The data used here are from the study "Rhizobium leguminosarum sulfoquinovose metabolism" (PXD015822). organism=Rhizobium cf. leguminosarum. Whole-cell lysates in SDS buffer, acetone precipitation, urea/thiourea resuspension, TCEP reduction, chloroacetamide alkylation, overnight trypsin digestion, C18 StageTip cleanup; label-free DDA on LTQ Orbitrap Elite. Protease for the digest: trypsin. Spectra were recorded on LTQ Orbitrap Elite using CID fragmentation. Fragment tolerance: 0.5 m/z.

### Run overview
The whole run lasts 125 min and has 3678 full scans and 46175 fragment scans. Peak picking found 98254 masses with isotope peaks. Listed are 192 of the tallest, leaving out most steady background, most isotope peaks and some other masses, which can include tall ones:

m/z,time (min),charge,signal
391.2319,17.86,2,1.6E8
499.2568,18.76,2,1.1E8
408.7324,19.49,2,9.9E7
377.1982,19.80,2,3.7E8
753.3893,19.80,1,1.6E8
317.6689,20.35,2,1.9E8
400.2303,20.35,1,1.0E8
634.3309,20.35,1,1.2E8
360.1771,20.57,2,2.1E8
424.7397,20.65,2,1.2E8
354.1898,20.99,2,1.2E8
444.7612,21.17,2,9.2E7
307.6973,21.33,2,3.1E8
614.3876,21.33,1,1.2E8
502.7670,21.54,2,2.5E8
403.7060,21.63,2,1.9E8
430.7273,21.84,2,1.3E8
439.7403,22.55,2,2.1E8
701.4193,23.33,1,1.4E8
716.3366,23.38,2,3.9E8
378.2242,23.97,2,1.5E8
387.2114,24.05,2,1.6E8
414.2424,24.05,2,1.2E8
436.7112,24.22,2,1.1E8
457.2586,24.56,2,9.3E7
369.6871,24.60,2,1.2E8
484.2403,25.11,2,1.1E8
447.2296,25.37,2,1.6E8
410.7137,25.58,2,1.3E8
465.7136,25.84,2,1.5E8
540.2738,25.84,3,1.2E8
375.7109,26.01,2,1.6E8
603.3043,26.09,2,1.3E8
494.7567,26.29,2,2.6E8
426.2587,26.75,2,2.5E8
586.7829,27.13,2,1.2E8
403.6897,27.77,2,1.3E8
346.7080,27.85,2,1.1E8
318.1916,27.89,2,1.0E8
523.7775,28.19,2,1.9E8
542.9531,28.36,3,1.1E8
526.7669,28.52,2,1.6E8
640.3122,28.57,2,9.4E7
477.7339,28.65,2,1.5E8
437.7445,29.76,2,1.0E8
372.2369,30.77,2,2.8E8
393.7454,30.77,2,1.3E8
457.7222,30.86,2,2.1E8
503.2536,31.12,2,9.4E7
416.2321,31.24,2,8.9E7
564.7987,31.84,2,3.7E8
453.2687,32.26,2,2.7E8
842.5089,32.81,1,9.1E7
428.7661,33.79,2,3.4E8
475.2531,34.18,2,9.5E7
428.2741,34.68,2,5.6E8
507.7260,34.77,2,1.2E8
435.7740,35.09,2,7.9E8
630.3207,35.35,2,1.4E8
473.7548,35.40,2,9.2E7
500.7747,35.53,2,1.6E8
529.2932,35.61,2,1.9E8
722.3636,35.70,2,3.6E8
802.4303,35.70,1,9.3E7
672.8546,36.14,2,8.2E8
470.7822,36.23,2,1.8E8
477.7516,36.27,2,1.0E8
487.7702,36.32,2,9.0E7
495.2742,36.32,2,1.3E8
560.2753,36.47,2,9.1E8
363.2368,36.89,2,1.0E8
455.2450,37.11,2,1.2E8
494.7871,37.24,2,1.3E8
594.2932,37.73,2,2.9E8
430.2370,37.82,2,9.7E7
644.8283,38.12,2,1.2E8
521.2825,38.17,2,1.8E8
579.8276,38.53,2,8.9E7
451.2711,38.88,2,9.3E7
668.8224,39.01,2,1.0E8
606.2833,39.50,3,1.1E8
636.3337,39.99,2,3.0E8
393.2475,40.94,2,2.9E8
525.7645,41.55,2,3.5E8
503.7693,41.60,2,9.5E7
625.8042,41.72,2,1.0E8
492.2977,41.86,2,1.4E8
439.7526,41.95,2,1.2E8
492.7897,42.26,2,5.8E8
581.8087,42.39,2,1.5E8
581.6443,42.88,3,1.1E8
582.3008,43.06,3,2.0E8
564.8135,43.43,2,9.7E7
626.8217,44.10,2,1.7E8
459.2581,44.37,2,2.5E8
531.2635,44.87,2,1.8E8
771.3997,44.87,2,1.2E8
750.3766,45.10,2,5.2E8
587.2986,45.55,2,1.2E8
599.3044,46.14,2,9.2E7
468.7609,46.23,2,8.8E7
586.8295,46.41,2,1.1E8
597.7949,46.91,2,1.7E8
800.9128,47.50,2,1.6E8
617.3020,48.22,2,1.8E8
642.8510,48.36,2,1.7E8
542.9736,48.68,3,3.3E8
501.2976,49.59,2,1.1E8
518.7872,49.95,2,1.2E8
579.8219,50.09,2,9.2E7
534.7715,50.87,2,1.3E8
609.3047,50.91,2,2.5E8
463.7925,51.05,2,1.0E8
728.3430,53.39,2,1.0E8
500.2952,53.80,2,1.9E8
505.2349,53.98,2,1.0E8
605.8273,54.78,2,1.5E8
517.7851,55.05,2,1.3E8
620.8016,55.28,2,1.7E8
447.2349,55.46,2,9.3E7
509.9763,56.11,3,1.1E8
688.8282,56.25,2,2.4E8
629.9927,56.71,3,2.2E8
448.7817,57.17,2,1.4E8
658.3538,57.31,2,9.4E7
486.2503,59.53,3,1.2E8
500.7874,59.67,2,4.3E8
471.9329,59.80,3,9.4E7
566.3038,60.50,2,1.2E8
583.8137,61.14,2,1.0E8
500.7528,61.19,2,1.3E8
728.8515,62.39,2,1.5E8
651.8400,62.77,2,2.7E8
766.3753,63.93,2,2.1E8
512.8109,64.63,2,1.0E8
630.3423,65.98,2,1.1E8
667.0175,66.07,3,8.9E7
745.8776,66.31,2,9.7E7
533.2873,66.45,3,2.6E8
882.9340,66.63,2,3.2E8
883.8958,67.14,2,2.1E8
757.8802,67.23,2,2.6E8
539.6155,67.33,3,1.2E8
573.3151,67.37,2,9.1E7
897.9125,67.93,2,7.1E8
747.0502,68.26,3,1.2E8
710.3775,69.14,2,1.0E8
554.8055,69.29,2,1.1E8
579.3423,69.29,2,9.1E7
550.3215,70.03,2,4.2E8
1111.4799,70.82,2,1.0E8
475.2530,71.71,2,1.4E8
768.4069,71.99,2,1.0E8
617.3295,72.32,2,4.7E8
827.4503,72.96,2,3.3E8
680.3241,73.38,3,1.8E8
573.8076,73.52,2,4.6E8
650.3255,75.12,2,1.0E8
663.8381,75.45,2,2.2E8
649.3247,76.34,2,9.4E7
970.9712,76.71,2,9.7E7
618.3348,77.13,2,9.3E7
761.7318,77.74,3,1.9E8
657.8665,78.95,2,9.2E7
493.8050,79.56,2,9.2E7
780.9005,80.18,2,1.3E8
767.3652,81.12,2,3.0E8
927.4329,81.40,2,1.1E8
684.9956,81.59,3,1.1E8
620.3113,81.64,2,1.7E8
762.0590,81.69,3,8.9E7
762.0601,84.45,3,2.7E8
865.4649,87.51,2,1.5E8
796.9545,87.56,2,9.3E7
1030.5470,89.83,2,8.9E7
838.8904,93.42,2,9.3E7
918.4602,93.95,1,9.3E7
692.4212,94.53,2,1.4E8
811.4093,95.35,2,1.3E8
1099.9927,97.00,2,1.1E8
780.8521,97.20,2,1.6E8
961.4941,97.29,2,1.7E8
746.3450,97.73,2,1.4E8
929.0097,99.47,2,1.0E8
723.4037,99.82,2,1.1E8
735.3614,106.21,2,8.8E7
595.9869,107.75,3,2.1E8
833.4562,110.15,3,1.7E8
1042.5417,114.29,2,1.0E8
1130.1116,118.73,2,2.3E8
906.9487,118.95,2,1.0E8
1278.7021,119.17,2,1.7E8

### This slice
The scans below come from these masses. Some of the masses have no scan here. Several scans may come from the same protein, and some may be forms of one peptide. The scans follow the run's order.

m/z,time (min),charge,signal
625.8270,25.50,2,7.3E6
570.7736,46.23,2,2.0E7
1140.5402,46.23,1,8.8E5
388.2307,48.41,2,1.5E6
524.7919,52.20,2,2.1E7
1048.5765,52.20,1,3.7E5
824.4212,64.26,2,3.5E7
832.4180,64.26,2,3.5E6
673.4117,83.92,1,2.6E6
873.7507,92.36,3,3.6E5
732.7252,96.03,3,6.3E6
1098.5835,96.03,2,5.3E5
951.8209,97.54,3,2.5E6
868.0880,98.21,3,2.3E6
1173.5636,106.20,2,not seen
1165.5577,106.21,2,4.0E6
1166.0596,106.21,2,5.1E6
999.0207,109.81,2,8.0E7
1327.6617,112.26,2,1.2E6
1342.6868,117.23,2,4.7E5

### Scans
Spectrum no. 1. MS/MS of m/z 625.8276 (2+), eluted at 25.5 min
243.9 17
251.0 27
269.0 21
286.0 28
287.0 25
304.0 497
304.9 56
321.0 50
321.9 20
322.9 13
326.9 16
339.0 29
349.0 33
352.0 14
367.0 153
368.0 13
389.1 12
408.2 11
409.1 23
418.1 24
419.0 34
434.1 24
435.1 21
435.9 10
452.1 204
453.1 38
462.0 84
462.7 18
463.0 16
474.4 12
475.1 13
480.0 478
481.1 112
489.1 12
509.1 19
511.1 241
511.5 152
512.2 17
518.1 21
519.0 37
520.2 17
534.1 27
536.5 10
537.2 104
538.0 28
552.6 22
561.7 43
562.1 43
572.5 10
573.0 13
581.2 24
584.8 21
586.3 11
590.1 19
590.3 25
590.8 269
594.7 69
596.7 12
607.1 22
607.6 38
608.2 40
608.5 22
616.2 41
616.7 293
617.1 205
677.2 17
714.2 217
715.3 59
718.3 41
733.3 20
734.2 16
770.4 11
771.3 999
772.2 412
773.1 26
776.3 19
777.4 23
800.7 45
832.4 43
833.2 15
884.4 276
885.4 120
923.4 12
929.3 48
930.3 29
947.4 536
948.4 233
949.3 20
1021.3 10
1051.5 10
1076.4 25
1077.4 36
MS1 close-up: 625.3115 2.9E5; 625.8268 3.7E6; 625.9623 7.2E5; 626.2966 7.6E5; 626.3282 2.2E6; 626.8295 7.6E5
Proposed peptide: AGTHIGPVVDER
Assignment confidence: secure, 99%
Explained peaks:
  771.3 y7
  947.4 b10
  304.0 y2
  480.0 b5
  772.2 y7 iso1
  616.7 prec-H2O++
  884.4 y8
  511.1 y9++
  948.4 b10 iso1
  714.2 y6
  452.1 a5
  367.0 b4
  885.4 y8 iso1
  481.1 b5 iso1
  537.2 b6
  462.0 b5-H2O
  929.3 b10-H2O
  832.4 b9
  561.7 y10++
  616.2 b7-H2O
  419.0 y3
  349.0 b4-H2O
  930.3 b10-H2O iso1
  339.0 a4
  286.0 y2-H2O
  538.0 b6 iso1
  1076.4 b11
  590.3 y11++
  518.1 y4
  733.3 b8
  833.2 b9 iso1
  368.0 b4 iso1

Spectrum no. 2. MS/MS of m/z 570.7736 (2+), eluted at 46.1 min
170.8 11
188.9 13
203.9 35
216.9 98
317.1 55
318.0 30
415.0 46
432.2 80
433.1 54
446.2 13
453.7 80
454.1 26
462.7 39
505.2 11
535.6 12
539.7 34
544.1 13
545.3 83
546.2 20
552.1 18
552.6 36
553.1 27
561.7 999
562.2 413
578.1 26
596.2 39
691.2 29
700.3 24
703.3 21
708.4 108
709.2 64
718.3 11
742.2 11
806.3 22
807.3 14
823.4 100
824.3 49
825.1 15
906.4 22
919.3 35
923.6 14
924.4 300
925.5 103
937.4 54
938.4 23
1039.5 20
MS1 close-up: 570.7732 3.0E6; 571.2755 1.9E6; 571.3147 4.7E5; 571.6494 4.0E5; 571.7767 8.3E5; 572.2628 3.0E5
Proposed peptide: TDTDYIDIGK
Assignment confidence: secure, 99%
Explained peaks:
  561.7 prec-H2O++
  924.4 y8
  708.4 y6
  925.5 y8 iso1
  823.4 y7
  216.9 b2
  545.3 y5
  453.7 y8-H2O++
  432.2 y4
  709.2 b6
  317.1 y3
  937.4 b8
  433.1 b4
  824.3 b7
  415.0 b4-H2O
  462.7 y8++
  596.2 b5
  919.3 b8-H2O
  578.1 b5-H2O
  938.4 b8 iso1
  906.4 y8-H2O
  1039.5 y9
  546.2 y5 iso1
  825.1 b7 iso1

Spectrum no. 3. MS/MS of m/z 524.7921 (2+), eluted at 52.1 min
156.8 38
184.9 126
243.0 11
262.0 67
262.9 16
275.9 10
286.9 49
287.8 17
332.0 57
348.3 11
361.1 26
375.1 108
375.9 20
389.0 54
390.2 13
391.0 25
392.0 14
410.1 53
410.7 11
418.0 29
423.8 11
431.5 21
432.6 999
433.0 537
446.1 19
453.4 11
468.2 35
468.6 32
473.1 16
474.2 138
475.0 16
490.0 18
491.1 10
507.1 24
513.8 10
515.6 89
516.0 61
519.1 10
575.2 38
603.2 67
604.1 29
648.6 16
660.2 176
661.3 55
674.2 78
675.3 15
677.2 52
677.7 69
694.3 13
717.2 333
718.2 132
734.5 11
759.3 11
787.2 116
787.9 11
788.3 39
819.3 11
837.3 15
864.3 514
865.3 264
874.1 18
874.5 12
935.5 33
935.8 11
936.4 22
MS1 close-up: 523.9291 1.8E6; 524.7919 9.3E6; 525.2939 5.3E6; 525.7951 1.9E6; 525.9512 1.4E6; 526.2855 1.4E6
Proposed peptide: LAFGGEVISR
Assignment confidence: probable, 85%
Next best: LAFGGELVSR - outside chance, 10%
More than one peptide fits the precursor and some of the fragments.
Explained peaks (first sequence):
  432.6 y8++
  864.3 y8
  717.2 y7
  865.3 y8 iso1
  660.2 y6
  474.2 y4
  718.2 y7 iso1
  184.9 b2
  787.2 b8
  375.1 y3
  515.6 prec-H2O++
  674.2 b7
  262.0 y2
  603.2 y5
  332.0 b3
  661.3 y6 iso1
  389.0 b4
  575.2 b6
  468.2 y9++
  935.5 y9
  418.0 a5
  604.1 y5 iso1
  361.1 a4
  375.9 y3 iso1
  475.0 y4 iso1
  675.3 b7 iso1
  390.2 b4 iso1

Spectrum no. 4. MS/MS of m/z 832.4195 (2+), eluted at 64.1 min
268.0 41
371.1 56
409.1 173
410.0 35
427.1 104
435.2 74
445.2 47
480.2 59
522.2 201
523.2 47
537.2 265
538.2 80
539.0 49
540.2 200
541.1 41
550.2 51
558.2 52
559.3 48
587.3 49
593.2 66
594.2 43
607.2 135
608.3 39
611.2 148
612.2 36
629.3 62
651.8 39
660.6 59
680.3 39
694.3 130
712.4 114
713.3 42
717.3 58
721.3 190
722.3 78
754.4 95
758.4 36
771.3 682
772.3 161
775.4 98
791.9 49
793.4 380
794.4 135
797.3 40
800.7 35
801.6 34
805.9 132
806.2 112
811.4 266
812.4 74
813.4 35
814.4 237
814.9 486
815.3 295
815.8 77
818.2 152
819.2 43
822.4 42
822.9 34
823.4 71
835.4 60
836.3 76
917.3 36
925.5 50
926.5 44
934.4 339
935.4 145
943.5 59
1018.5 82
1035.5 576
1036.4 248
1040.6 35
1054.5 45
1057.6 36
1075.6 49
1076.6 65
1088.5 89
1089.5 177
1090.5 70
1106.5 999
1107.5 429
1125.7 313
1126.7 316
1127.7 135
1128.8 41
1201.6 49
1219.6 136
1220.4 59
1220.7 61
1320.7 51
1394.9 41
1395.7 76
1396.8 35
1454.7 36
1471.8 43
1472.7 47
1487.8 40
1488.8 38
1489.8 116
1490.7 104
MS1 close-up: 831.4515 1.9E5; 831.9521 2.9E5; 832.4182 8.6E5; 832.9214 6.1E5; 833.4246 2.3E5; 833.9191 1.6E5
Proposed peptide: ETLTIATVNNGDM[Oxidation]IR
Assignment confidence: secure, 99%
Explained peaks:
  1106.5 y10
  1035.5 y9
  1107.5 y10 iso1
  934.4 y8
  811.4 b8-H2O
  1036.4 y9 iso1
  540.2 b5-H2O
  721.3 y6
  1089.5 y10-NH3
  818.2 y7-NH3
  611.2 b6-H2O
  935.4 y8 iso1
  1219.6 y11
  607.2 y5
  1489.8 b14
  712.4 b7-H2O
  427.1 b4-H2O
  1490.7 b14 iso1
  1088.5 y10-H2O
  1018.5 y9-NH3
  722.3 y6 iso1
  435.2 y3
  812.4 b8-H2O iso1
  823.4 prec-H2O++
  1090.5 y10-NH3 iso1
  629.3 b6
  835.4 y7
  943.5 b9
  558.2 b5
  550.2 y4
  1320.7 y12
  925.5 b9-H2O
  1472.7 b14-NH3
  445.2 b4
  819.2 y7-NH3 iso1
  1471.8 b14-H2O
  713.3 b7-H2O iso1
  541.1 b5-H2O iso1
  608.3 y5 iso1
  1057.6 b10
  612.2 b6-H2O iso1
  917.3 y8-NH3

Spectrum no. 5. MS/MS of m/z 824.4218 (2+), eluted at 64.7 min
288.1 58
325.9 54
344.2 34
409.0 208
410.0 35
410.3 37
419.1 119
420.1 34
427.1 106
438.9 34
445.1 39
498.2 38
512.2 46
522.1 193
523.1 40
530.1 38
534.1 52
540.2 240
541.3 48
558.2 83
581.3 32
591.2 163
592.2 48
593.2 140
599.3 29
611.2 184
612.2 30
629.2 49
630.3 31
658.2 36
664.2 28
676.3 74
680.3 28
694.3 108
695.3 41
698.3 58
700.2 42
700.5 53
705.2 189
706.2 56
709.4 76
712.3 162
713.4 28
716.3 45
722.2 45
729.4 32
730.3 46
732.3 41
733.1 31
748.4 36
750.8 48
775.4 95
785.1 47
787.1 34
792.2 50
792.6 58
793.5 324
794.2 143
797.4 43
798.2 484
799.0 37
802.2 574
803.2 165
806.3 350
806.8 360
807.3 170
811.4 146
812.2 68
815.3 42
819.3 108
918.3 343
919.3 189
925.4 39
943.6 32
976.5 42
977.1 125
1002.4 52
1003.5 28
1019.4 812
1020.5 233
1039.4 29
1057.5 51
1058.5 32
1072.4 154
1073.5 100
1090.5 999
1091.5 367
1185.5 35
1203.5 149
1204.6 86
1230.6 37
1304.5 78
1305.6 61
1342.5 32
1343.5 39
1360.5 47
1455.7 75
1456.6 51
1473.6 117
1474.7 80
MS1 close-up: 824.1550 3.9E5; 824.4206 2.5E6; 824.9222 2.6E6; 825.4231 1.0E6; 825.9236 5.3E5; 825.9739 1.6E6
Against scan 4, the neutral mass is about 16.00 Da lighter. Shared peaks include that scan's b4, b5, b6 and b10. Moved by the same mass: scan 4's b14 to 1473.6, y3 to 419.1, y4 to 534.1, y5 to 591.2, y6 to 705.2.
Proposed peptide: ETLTIATVNNGDMIR
Assignment confidence: secure, 99%
Explained peaks:
  1090.5 y10
  1019.4 y9
  1091.5 y10 iso1
  918.3 y8
  540.2 b5-H2O
  1020.5 y9 iso1
  705.2 y6
  919.3 y8 iso1
  611.2 b6-H2O
  591.2 y5
  712.3 b7-H2O
  1072.4 y10-H2O
  1203.5 y11
  811.4 b8-H2O
  593.2 y11-H2O++
  419.1 y3
  1473.6 b14
  819.3 y7
  427.1 b4-H2O
  1204.6 y11 iso1
  558.2 b5
  1474.7 b14 iso1
  1304.5 y12
  709.4 y13++
  1455.7 b14-H2O
  1305.6 y12 iso1
  288.1 y2
  706.2 y6 iso1
  534.1 y4
  1002.4 y9-NH3
  1057.5 b10
  629.2 b6
  541.3 b5-H2O iso1
  592.2 y5 iso1
  1360.5 b13
  730.3 b7
  925.4 b9-H2O
  1343.5 b13-NH3
  445.1 b4
  1185.5 y11-H2O
  420.1 y3 iso1
  344.2 b3
  1058.5 b10 iso1
  1342.5 b13-H2O
  612.2 b6-H2O iso1
  1039.4 b10-H2O
  1003.5 y9-NH3 iso1
  713.4 b7-H2O iso1

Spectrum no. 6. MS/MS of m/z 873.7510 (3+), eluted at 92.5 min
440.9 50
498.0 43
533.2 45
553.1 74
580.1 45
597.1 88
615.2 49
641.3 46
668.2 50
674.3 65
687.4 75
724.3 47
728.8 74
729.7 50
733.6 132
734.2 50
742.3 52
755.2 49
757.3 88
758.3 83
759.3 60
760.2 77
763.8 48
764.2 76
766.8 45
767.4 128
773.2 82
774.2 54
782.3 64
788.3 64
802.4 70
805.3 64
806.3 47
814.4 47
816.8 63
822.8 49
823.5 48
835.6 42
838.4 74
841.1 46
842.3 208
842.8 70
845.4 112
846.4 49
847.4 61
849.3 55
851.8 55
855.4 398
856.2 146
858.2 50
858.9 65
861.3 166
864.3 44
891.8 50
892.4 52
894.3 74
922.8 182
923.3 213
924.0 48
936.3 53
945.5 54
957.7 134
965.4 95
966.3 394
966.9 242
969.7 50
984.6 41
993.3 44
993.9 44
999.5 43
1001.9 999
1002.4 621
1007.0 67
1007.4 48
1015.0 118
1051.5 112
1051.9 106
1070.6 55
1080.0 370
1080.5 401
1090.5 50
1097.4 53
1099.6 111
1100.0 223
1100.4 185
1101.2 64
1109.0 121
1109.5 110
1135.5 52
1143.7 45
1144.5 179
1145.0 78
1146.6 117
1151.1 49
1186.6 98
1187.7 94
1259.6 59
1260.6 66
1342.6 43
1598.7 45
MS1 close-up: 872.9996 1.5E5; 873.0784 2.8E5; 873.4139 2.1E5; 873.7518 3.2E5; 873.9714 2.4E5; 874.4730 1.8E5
Proposed peptide: NSEAGM[Oxidation]VMVNLPTAGVDFHVPFGGR isolated at M+1
Assignment confidence: uncertain, 55%
Next best: N[Deamidated]SEAGMVM[Oxidation]VNLPTAGVDFHVPFGGR - outside chance, 25%; NSEAGMVM[Oxidation]VNLPTAGVDFHVPFGGR isolated at M+1 - outside chance, 20%
Explained peaks (first sequence):
  1080.5 y20++
  1100.0 y21-H2O++
  842.3 y16++
  1144.5 b11-H2O or y22++
  957.7 y18++
  1109.0 y21++
  687.4 b7-H2O
  728.8 y14++
  1007.0 y19++
  1259.6 b12
  533.2 y5
  993.9 b19++

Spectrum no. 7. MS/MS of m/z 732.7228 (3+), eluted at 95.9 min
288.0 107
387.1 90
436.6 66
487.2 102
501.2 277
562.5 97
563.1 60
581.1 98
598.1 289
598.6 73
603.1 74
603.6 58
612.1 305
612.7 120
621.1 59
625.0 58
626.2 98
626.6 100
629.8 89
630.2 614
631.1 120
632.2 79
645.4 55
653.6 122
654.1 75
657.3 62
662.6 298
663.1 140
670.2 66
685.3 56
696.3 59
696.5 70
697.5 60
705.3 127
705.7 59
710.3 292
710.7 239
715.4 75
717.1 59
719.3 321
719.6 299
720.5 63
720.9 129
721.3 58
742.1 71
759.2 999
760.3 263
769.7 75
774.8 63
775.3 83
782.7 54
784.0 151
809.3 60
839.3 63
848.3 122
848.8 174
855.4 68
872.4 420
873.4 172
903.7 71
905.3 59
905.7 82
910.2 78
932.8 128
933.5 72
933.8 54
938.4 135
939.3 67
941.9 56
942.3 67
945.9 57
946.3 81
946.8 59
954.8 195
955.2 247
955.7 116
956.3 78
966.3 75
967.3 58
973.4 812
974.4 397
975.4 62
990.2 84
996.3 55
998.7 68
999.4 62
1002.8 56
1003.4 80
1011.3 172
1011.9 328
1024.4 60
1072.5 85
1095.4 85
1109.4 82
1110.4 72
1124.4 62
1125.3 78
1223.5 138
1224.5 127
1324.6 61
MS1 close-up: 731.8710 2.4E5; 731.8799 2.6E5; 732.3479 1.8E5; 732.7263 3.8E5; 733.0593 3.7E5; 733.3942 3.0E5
Proposed peptide: AKNPGIDLEWVTLEENVLR
Assignment confidence: secure, 99%
Explained peaks:
  759.2 y6
  973.4 y8
  630.2 y5
  872.4 y7
  974.4 y8 iso1
  1011.9 b18++
  719.3 b13++
  612.1 b11++
  662.6 b12++
  710.3 b13-H2O++
  501.2 y4
  760.3 y6 iso1
  954.8 b17++
  848.8 b15++
  873.4 y7 iso1
  784.0 b14++
  1223.5 b11
  938.4 b9
  1224.5 b11 iso1
  631.1 y5 iso1
  288.0 y2
  487.2 y8++
  581.1 b6
  562.5 b10++
  387.1 y3
  629.8 y10++
  1072.5 y9
  775.3 b14-NH3++ or b14-H2O++
  905.7 b16++
  946.3 b17-NH3++ or b17-H2O++
  939.3 b9 iso1
  436.6 y7++
  1124.4 b10
  1324.6 b12
  809.3 b8
  696.3 b7
  941.9 y16++

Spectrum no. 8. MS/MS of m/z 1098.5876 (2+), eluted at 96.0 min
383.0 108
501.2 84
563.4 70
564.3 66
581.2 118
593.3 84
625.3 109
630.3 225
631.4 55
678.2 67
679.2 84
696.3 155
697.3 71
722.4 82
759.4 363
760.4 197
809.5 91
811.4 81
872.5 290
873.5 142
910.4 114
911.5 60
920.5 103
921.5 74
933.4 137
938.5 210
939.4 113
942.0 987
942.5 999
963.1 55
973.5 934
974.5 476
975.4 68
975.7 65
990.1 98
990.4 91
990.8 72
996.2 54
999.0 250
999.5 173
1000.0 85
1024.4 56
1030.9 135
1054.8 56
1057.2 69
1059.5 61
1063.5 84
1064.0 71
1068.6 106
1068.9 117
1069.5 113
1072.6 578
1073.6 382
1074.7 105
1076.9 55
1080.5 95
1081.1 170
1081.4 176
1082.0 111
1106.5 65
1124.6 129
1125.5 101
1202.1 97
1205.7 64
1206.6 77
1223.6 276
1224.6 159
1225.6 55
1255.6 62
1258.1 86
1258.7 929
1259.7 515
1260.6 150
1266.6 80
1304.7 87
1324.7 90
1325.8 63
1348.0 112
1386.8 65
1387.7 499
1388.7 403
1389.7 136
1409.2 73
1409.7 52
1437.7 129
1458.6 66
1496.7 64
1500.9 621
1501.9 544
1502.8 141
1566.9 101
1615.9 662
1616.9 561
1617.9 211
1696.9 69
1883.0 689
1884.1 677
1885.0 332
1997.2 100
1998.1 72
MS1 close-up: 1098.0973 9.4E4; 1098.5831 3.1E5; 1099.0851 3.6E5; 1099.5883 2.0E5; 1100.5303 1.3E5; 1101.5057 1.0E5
The same neutral mass as scan 7, in a different charge state and at about the same time. The peaks in common include scan 7's b12, y4, y5, y6, y7, y8, y9 and y16++.
Proposed peptide: AKNPGIDLEWVTLEENVLR
Assignment confidence: secure, 99%
Explained peaks:
  942.0 y16++
  973.5 y8
  1258.7 y10
  1883.0 y16
  1884.1 y16 iso1
  1615.9 y13
  1500.9 y12
  1072.6 y9
  1616.9 y13 iso1
  1501.9 y12 iso1
  1259.7 y10 iso1
  1387.7 y11
  974.5 y8 iso1
  1388.7 y11 iso1
  1073.6 y9 iso1
  759.4 y6
  872.5 y7
  1223.6 b11
  999.0 y17++
  630.3 y5
  938.5 b9
  760.4 y6 iso1
  1224.6 b11 iso1
  696.3 b7
  873.5 y7 iso1
  1437.7 b13
  1124.6 b10
  581.2 b6
  939.4 b9 iso1
  920.5 b9-H2O
  1566.9 b14
  1125.5 b10 iso1
  1997.2 y17
  990.1 y17-H2O++
  809.5 b8
  1324.7 b12
  501.2 y4
  679.2 b7-NH3
  1206.6 b11-NH3
  1998.1 y17 iso1
  697.3 b7 iso1
  563.4 b6-H2O
  1106.5 b10-H2O
  1205.7 b11-H2O
  1325.8 b12 iso1
  631.4 y5 iso1
  1409.7 a13

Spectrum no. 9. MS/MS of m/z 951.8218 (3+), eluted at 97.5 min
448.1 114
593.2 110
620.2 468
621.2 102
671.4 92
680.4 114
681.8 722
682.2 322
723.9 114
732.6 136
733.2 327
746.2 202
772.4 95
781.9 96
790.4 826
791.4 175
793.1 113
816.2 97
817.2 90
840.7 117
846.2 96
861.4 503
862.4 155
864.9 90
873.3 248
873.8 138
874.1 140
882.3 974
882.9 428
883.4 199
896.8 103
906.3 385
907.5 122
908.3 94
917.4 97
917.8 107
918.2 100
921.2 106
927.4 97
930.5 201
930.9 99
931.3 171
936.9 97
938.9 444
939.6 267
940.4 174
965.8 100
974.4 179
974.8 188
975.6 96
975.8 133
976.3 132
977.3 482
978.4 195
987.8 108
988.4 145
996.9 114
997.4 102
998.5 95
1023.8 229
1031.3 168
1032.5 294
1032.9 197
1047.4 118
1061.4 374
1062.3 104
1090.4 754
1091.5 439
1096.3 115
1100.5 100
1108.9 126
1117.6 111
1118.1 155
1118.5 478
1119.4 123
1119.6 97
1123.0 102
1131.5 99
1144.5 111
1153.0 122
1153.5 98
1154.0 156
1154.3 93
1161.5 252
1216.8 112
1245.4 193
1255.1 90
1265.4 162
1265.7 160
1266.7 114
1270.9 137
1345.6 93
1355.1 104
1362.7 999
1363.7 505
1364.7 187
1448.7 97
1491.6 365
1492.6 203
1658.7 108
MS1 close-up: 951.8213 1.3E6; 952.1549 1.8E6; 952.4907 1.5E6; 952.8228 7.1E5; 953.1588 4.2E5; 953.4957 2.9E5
Proposed peptide: AKDYDEALAIANDTPFGLSAGIATTSLK
Assignment confidence: secure, 98%
Explained peaks:
  1362.7 y14
  882.3 y18++
  790.4 y8
  1090.4 b10
  681.8 y14++
  1363.7 y14 iso1
  861.4 y9
  977.3 b9
  1118.5 y12
  620.2 y6
  938.9 y19++
  1091.5 b10 iso1
  906.3 b8
  1061.4 y11
  1491.6 b14
  733.2 y7
  1032.5 b20++
  1161.5 b11
  1492.6 b14 iso1
  746.2 b14++
  978.4 b9 iso1
  974.4 y20++
  791.4 y8 iso1
  1265.4 y13
  862.4 y9 iso1
  732.6 y15++
  1119.4 y12 iso1
  907.5 b8 iso1
  1153.0 b23++
  448.1 y4
  996.9 b19++
  793.1 b7
  1117.6 b22++
  593.2 b5
  1062.3 y11 iso1
  896.8 b17++
  621.2 y6 iso1
  1100.5 y12-H2O

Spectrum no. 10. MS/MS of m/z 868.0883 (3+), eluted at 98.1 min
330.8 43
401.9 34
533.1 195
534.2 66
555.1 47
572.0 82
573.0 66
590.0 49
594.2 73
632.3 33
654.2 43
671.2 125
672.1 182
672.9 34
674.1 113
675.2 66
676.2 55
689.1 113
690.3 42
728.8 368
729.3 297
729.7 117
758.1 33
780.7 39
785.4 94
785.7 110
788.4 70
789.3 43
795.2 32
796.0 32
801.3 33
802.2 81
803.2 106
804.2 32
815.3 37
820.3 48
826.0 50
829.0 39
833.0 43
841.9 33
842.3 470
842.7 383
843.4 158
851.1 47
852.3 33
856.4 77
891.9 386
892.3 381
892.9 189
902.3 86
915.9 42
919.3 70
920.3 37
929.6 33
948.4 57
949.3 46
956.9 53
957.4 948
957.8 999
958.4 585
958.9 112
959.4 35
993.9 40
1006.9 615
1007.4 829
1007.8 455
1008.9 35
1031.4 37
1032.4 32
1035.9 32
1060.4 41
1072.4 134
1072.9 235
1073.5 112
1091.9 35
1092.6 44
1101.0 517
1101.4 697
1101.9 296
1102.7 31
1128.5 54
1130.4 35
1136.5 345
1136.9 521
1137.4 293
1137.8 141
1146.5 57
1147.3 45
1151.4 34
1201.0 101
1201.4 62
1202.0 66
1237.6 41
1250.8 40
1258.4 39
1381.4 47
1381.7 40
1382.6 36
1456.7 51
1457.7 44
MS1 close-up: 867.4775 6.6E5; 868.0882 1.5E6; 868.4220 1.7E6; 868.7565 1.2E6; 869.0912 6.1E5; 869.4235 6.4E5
Proposed peptide: NSEAGMVMVNLPTAGVDFHVPFGGR
Assignment confidence: secure, 99%
Explained peaks:
  957.8 y18++
  1007.4 y19++
  1101.4 y21++
  1136.9 y22++
  842.3 y16++
  891.9 y17++
  728.8 y14++
  1072.9 y20++
  533.1 y5
  671.2 b7-H2O or y13-H2O++
  689.1 b7
  785.7 y15++
  803.2 b8-NH3
  1201.0 y23++
  902.3 b9-NH3
  802.2 b8-H2O
  919.3 b9
  534.2 y5 iso1
  1146.5 b11
  1456.7 y14
  820.3 b8
  1457.7 y14 iso1
  690.3 b7 iso1
  920.3 b9 iso1
  1031.4 y9
  632.3 y6
  804.2 b8-NH3 iso1

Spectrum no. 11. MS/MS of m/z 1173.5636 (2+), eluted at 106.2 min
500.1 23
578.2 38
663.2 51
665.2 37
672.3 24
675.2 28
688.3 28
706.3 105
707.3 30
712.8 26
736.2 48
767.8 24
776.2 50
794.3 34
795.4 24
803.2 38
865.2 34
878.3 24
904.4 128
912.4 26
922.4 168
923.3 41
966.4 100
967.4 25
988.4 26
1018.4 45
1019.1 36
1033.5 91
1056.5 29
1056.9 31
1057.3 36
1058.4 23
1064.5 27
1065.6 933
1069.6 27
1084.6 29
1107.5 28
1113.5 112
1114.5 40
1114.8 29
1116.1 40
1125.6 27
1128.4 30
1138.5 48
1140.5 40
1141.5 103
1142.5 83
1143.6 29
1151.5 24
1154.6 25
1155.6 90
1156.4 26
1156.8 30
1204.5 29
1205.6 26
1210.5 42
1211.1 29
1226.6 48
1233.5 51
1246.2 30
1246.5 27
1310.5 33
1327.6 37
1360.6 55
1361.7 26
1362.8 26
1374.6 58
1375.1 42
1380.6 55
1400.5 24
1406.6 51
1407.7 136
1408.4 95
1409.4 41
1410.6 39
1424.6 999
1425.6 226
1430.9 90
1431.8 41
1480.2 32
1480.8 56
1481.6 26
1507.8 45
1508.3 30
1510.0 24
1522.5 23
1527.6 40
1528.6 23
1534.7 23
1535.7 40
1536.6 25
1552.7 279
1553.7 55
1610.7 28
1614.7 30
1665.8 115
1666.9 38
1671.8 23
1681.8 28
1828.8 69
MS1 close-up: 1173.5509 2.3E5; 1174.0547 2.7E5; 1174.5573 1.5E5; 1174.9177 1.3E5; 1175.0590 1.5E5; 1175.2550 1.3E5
Proposed peptide: DTPGFYLQPTLFTEATNQM[Oxidation]R
Assignment confidence: probable, 90%
Explained peaks:
  1424.6 y12
  1065.6 y18++
  1552.7 y13
  1425.6 y12 iso1
  922.4 b8
  1407.7 y12-NH3
  904.4 b8-H2O
  1665.8 y14
  1113.5 y9
  966.4 y8
  1828.8 y15
  1553.7 y13 iso1
  1380.6 b12
  1406.6 y12-H2O
  663.2 b6-H2O
  1233.5 b11
  1226.6 y10
  923.3 b8 iso1
  1114.5 y9 iso1
  1116.1 y19++
  1535.7 y13-NH3
  1666.9 y14 iso1
  1327.6 y11
  665.2 y5
  794.3 b7
  1310.5 y11-NH3
  1681.8 b15
  1610.7 b14
  712.8 y12++
  967.4 y8 iso1
  1536.6 y13-NH3 iso1
  500.1 b5-H2O
  1534.7 y13-H2O

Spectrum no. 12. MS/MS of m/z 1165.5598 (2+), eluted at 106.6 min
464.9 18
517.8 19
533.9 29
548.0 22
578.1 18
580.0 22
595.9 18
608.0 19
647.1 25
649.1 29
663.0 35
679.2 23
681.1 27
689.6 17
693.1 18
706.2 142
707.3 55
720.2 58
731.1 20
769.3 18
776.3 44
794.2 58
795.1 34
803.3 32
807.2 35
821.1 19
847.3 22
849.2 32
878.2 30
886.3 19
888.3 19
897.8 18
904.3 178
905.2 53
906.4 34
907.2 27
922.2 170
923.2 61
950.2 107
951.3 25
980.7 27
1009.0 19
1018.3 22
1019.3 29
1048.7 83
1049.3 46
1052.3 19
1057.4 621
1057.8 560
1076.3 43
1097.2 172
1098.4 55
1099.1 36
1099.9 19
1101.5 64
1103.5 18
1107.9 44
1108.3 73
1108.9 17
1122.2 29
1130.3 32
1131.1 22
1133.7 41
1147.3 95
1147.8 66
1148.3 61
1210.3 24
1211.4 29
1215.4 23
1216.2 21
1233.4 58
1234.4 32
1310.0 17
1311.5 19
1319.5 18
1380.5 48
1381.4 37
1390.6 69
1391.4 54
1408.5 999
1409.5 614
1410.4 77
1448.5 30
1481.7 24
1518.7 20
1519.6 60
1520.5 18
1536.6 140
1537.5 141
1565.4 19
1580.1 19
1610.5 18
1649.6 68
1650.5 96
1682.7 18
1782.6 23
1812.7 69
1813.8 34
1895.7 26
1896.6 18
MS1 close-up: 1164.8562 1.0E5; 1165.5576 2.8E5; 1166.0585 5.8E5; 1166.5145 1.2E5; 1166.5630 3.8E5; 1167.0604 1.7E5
Compared with scan 11, this peptide measures about 16.01 Da lighter. Shared peaks include scan 11's b7, b8, b11 and b12. Shifted by that mass: scan 11's y5 to 649.1, y8 to 950.2, y9 to 1097.2, y10 to 1210.3, y12 to 1408.5.
Proposed peptide: DTPGFYLQPTLFTEATNQMR
Assignment confidence: secure, 99%
Explained peaks:
  1408.5 y12
  1057.4 y18++
  1409.5 y12 iso1
  904.3 b8-H2O
  1097.2 y9
  922.2 b8
  1537.5 y13 iso1
  1536.6 y13
  950.2 y8
  1048.7 y18-H2O++ or y18-NH3++
  1812.7 y15
  1390.6 y12-H2O
  1649.6 y14
  923.2 b8 iso1
  1519.6 y13-NH3
  1233.4 b11
  720.2 y6
  794.2 b7
  1098.4 y9 iso1
  1380.5 b12
  1107.9 y19++
  1381.4 b12 iso1
  663.0 b6-H2O
  795.1 b7 iso1
  1813.8 y15 iso1
  849.2 y7
  1234.4 b11 iso1
  649.1 y5
  1019.3 b9
  681.1 b6
  951.3 y8 iso1
  1481.7 b13
  1210.3 y10
  1782.6 b16
  1215.4 b11-H2O
  548.0 y4
  1216.2 b11-H2O iso1
  1520.5 y13-NH3 iso1

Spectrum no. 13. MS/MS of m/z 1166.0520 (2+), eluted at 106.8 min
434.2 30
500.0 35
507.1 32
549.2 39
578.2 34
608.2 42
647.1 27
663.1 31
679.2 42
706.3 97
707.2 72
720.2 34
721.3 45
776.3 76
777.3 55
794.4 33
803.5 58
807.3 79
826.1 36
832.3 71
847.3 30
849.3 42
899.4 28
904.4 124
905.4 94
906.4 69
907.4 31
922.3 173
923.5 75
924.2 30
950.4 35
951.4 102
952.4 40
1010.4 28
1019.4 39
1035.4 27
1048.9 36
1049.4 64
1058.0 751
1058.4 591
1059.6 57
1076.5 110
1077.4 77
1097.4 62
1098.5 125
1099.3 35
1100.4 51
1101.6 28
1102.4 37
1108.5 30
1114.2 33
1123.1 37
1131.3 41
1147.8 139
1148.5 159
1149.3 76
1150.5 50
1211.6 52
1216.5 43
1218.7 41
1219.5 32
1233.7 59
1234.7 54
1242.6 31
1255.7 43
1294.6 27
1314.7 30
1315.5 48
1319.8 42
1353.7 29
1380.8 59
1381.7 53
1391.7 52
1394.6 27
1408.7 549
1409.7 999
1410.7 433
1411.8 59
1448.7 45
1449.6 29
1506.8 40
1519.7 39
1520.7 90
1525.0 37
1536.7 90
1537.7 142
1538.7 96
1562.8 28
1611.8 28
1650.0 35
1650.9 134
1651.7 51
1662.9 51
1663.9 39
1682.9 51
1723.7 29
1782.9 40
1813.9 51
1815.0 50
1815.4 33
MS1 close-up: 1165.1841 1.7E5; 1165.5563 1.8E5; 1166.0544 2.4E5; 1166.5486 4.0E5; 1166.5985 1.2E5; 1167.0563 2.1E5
Relative to scan 12, this peptide measures about 0.98 Da heavier. Shared peaks include that scan's b7, b8, b9, b11, b12 and b16.
Proposed peptide: DTPGFYLQPTLFTEATN[Deamidated]QMR
Assignment confidence: probable, 90%
Next best: DTPGFYLQPTLFTEATNQ[Deamidated]MR - outside chance, 5%
Positional isomers that this scan does not fully resolve.
Explained peaks (first sequence):
  1409.7 y12
  1058.0 y18++
  1410.7 y12 iso1
  922.3 b8
  1537.7 y13
  1650.9 y14
  1098.5 y9
  904.4 b8-H2O
  951.4 y8
  1538.7 y13 iso1
  1520.7 y13-NH3
  776.3 b7-H2O
  923.5 b8 iso1
  832.3 y7-H2O
  1380.8 b12
  1233.7 b11
  1234.7 b11 iso1
  1381.7 b12 iso1
  1211.6 y10
  1391.7 y12-H2O
  1813.9 y15
  1651.7 y14 iso1
  1815.0 y15 iso1
  721.3 y6
  1216.5 b11-NH3
  1782.9 b16
  952.4 y8 iso1
  549.2 y4
  1019.4 b9
  1519.7 y13-H2O
  1102.4 b10-H2O
  1099.3 y9 iso1
  794.4 b7
  663.1 b6-H2O
  1108.5 y19++
  434.2 y3
  1294.6 y11-H2O

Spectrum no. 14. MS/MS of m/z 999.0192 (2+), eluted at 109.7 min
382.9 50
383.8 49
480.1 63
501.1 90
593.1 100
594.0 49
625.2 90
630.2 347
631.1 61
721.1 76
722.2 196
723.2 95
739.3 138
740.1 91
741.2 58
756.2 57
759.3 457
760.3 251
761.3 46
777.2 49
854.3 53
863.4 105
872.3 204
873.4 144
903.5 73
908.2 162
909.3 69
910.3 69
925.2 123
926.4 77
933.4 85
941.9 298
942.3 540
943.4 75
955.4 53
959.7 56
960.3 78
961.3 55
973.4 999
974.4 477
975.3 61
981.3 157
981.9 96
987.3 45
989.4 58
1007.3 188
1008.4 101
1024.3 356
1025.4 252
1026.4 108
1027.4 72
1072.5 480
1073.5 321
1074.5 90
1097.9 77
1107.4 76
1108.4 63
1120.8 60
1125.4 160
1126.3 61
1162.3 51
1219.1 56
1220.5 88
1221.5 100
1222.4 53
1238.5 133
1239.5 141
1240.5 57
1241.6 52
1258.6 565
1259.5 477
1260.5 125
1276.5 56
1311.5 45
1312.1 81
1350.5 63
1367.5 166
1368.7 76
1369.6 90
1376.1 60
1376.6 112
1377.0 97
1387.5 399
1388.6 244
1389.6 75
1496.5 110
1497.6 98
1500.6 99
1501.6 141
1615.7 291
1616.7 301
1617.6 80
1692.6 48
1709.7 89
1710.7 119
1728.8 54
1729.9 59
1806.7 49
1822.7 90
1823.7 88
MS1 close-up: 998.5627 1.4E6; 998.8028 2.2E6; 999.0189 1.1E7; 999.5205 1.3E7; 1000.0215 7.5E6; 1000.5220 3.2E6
Relative to scan 7, this peptide measures about 199.12 Da lighter. Shared peaks include that scan's y4, y5, y6, y7, y8, y9 and y16++. Moved by the same mass: that scan's b9 to 739.3 (b7 here), b10 to 925.2 (b8 here), b11 to 1024.3 (b9 here), b12 to 1125.4 (b10 here).
Proposed peptide: NPGIDLEWVTLEENVLR
Assignment confidence: secure, 99%
Explained peaks:
  973.4 y8
  1258.6 y10
  942.3 y16++
  1072.5 y9
  974.4 y8 iso1
  1259.5 y10 iso1
  759.3 y6
  1387.5 y11
  1024.3 b9
  630.2 y5
  1073.5 y9 iso1
  1616.7 y13 iso1
  1615.7 y13
  1025.4 b9 iso1
  760.3 y6 iso1
  1388.6 y11 iso1
  872.3 y7
  722.2 b7-NH3
  1007.3 b9-NH3
  1367.5 b12
  908.2 b8-NH3
  1125.4 b10
  873.4 y7 iso1
  739.3 b7
  1238.5 b11
  925.2 b8
  1710.7 y14-H2O
  1496.5 b13
  1008.4 b9-NH3 iso1
  1221.5 b11-NH3
  593.1 b6-NH3
  1500.6 y12
  1497.6 b13 iso1
  723.2 b7-NH3 iso1
  1369.6 y11-H2O
  1822.7 b16
  501.1 y4
  1709.7 b15
  1220.5 b11-H2O
  1823.7 b16 iso1
  926.4 b8 iso1
  721.1 b7-H2O
  1107.4 b10-H2O
  1368.7 b12 iso1
  909.3 b8-NH3 iso1
  1350.5 b12-NH3
  480.1 b5-NH3
  1126.3 b10 iso1
  631.1 y5 iso1
  1729.9 y14 iso1
  1728.8 y14
  854.3 y7-H2O
  955.4 y8-H2O
  1222.4 b11-NH3 iso1
  594.0 b6-NH3 iso1
  1692.6 b15-NH3

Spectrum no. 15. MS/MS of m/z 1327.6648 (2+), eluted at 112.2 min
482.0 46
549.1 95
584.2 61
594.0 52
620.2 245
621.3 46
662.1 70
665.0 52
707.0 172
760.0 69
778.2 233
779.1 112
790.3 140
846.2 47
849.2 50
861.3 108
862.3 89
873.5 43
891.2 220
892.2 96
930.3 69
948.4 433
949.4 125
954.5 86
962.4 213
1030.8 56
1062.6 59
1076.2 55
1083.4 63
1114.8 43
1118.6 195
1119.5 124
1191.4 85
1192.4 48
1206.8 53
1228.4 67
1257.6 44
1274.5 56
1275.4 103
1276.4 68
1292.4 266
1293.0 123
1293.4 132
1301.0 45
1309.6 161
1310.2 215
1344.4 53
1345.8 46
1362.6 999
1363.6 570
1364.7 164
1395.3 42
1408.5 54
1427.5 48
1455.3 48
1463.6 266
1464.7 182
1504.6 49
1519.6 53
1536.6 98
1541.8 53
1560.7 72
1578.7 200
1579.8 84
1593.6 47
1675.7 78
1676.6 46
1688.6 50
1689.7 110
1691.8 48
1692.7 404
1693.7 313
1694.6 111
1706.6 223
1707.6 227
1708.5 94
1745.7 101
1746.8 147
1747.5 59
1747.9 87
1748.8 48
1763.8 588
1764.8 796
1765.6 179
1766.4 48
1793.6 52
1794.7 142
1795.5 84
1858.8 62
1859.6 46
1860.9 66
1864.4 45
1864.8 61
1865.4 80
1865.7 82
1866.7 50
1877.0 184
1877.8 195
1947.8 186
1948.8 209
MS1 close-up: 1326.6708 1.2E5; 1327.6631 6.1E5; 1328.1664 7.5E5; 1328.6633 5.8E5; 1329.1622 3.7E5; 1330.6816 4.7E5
Against scan 9, the neutral mass is about 199.13 Da lighter. Recurring here: scan 9's y6, y8, y9, y12 and y14. Moved by the same mass: scan 9's b7 to 594.0 (b5 here), b8 to 707.0 (b6 here), b9 to 778.2 (b7 here), b10 to 891.2 (b8 here), b11 to 962.4 (b9 here).
Proposed peptide: DYDEALAIANDTPFGLSAGIATTSLK
Assignment confidence: secure, 99%
Explained peaks:
  1362.6 y14
  1764.8 y18 iso1
  1763.8 y18
  1363.6 y14 iso1
  948.4 y10
  1692.7 y17
  1693.7 y17 iso1
  1292.4 b12
  1463.6 y15
  620.2 y6
  778.2 b7
  1707.6 b16 iso1
  1706.6 b16
  891.2 b8
  962.4 b9
  1948.8 y20 iso1
  1578.7 y16
  1118.6 y12
  1877.8 y19 iso1
  1947.8 y20
  1877.0 y19
  1464.7 y15 iso1
  707.0 b6
  1746.8 y18-NH3
  790.3 y8
  949.4 y10 iso1
  1119.5 y12 iso1
  779.1 b7 iso1
  1689.7 b16-NH3
  861.3 y9
  1275.4 b12-NH3
  1745.7 y18-H2O
  1536.6 b14
  892.2 b8 iso1
  549.1 y5
  1191.4 b11
  1579.8 y16 iso1
  1675.7 y17-NH3
  1560.7 y16-H2O
  1276.4 b12-NH3 iso1
  1858.8 y19-H2O
  1864.8 b18
  1274.5 b12-H2O
  1030.8 y21++
  1076.2 b10
  1519.6 b14-NH3
  1793.6 b17
  594.0 b5
  1688.6 b16-H2O
  1192.4 b11 iso1
  1593.6 b15
  621.3 y6 iso1
  1859.6 y19-H2O iso1
  1676.6 y17-NH3 iso1

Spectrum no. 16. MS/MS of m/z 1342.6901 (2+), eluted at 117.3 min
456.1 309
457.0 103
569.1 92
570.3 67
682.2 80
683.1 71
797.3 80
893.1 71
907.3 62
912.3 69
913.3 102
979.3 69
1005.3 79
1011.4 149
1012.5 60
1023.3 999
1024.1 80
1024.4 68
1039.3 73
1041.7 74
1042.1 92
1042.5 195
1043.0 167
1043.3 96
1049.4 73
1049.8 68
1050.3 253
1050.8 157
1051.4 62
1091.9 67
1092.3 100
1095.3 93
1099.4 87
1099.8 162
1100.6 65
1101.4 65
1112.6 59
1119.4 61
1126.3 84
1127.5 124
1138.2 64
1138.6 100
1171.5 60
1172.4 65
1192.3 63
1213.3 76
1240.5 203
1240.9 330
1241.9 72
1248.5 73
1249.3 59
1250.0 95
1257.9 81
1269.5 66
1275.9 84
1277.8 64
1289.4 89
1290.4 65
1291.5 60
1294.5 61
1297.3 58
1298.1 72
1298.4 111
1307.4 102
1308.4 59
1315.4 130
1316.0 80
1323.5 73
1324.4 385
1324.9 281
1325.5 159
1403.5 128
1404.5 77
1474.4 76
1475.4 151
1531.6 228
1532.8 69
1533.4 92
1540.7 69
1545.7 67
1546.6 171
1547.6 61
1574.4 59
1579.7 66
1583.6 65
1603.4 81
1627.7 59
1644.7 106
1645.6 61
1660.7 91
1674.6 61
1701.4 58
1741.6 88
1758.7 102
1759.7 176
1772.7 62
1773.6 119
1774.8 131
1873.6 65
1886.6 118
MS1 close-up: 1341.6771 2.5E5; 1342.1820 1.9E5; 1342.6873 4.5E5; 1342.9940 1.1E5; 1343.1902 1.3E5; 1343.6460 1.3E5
Proposed peptide: QGWLLPLDN[Deamidated]LGANYDVDDLLPAIR isolated at M+2
Assignment confidence: favoured, 65%
Next best: Q[Deamidated]GWLLPLDNLGANYDVDDLLPAIR isolated at M+2 - outside chance, 10%; QGWLLPLDNLGAN[Deamidated]YDVDDLLPAIR isolated at M+2 - outside chance, 10%
Explained peaks (first sequence):
  456.1 y4
  1531.6 y14
  1759.7 y16
  1043.0 y19++
  1011.4 y9
  1403.5 y12
  1644.7 y15
  457.0 y4 iso1
  569.1 y5
  1289.4 y11
  1099.4 y20++
  682.2 y6
  797.3 y7
  1404.5 y12 iso1
  1532.8 y14 iso1
  912.3 y8
  1290.4 y11 iso1
  1645.6 y15 iso1
  1012.5 y9 iso1
  1627.7 y15-NH3

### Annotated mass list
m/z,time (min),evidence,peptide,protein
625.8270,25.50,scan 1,AGTHIGPVVDER,Aldehyde dehydrogenase family protein (A0A7Y2RAB1)
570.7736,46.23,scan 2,TDTDYIDIGK,Aldehyde dehydrogenase family protein (A0A7Y2RAB1)
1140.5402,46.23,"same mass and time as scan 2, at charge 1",TDTDYIDIGK,Aldehyde dehydrogenase family protein (A0A7Y2RAB1)
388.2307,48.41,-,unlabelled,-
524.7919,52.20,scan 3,LAFGGEVISR,Aldehyde dehydrogenase family protein (A0A7Y2RAB1)
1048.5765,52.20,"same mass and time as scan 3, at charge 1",LAFGGEVISR,Aldehyde dehydrogenase family protein (A0A7Y2RAB1)
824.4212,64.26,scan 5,ETLTIATVNNGDMIR,Sugar ABC transporter substrate-binding protein (A0A7Y2W7J9)
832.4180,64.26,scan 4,ETLTIATVNNGDM[Oxidation]IR,Sugar ABC transporter substrate-binding protein (A0A7Y2W7J9)
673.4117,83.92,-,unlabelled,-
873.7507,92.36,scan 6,NSEAGM[Oxidation]VMVNLPTAGVDFHVPFGGR isolated at M+1 (modification uncertain),Aldehyde dehydrogenase family protein (A0A7Y2RAB1)
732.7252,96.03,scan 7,AKNPGIDLEWVTLEENVLR,Sugar ABC transporter substrate-binding protein (A0A7Y2W7J9)
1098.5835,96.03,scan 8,AKNPGIDLEWVTLEENVLR,Sugar ABC transporter substrate-binding protein (A0A7Y2W7J9)
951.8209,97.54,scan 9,AKDYDEALAIANDTPFGLSAGIATTSLK,Aldehyde dehydrogenase family protein (A0A7Y2RAB1)
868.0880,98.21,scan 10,NSEAGMVMVNLPTAGVDFHVPFGGR,Aldehyde dehydrogenase family protein (A0A7Y2RAB1)
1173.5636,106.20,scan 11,DTPGFYLQPTLFTEATNQM[Oxidation]R,Aldehyde dehydrogenase family protein (A0A7Y2RAB1)
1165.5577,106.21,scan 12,DTPGFYLQPTLFTEATNQMR,Aldehyde dehydrogenase family protein (A0A7Y2RAB1)
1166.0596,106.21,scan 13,DTPGFYLQPTLFTEATN[Deamidated]QMR (site uncertain),Aldehyde dehydrogenase family protein (A0A7Y2RAB1)
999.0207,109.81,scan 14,NPGIDLEWVTLEENVLR,Sugar ABC transporter substrate-binding protein (A0A7Y2W7J9)
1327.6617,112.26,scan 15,DYDEALAIANDTPFGLSAGIATTSLK,Aldehyde dehydrogenase family protein (A0A7Y2RAB1)
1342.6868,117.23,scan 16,QGWLLPLDN[Deamidated]LGANYDVDDLLPAIR isolated at M+2 (uncertain),a variant or close relative of Sugar ABC transporter substrate-binding protein (A0A7Y2W7J9)

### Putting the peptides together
- Scans 1, 2, 3, 6, 9, 10, 11, 12, 13 and 15: 7 peptides of Aldehyde dehydrogenase family protein (HLI17_29240, A0A7Y2RAB1, Rhizobium laguerreae). These scans cover residues 315-326, 330-339, 345-374, 390-417 and 425-449 of its 477 residues.
- Scans 4, 5, 7, 8, 14 and 16: 4 peptides of Sugar ABC transporter substrate-binding protein (HLI17_24965, A0A7Y2W7J9, Rhizobium laguerreae) or of its close relatives.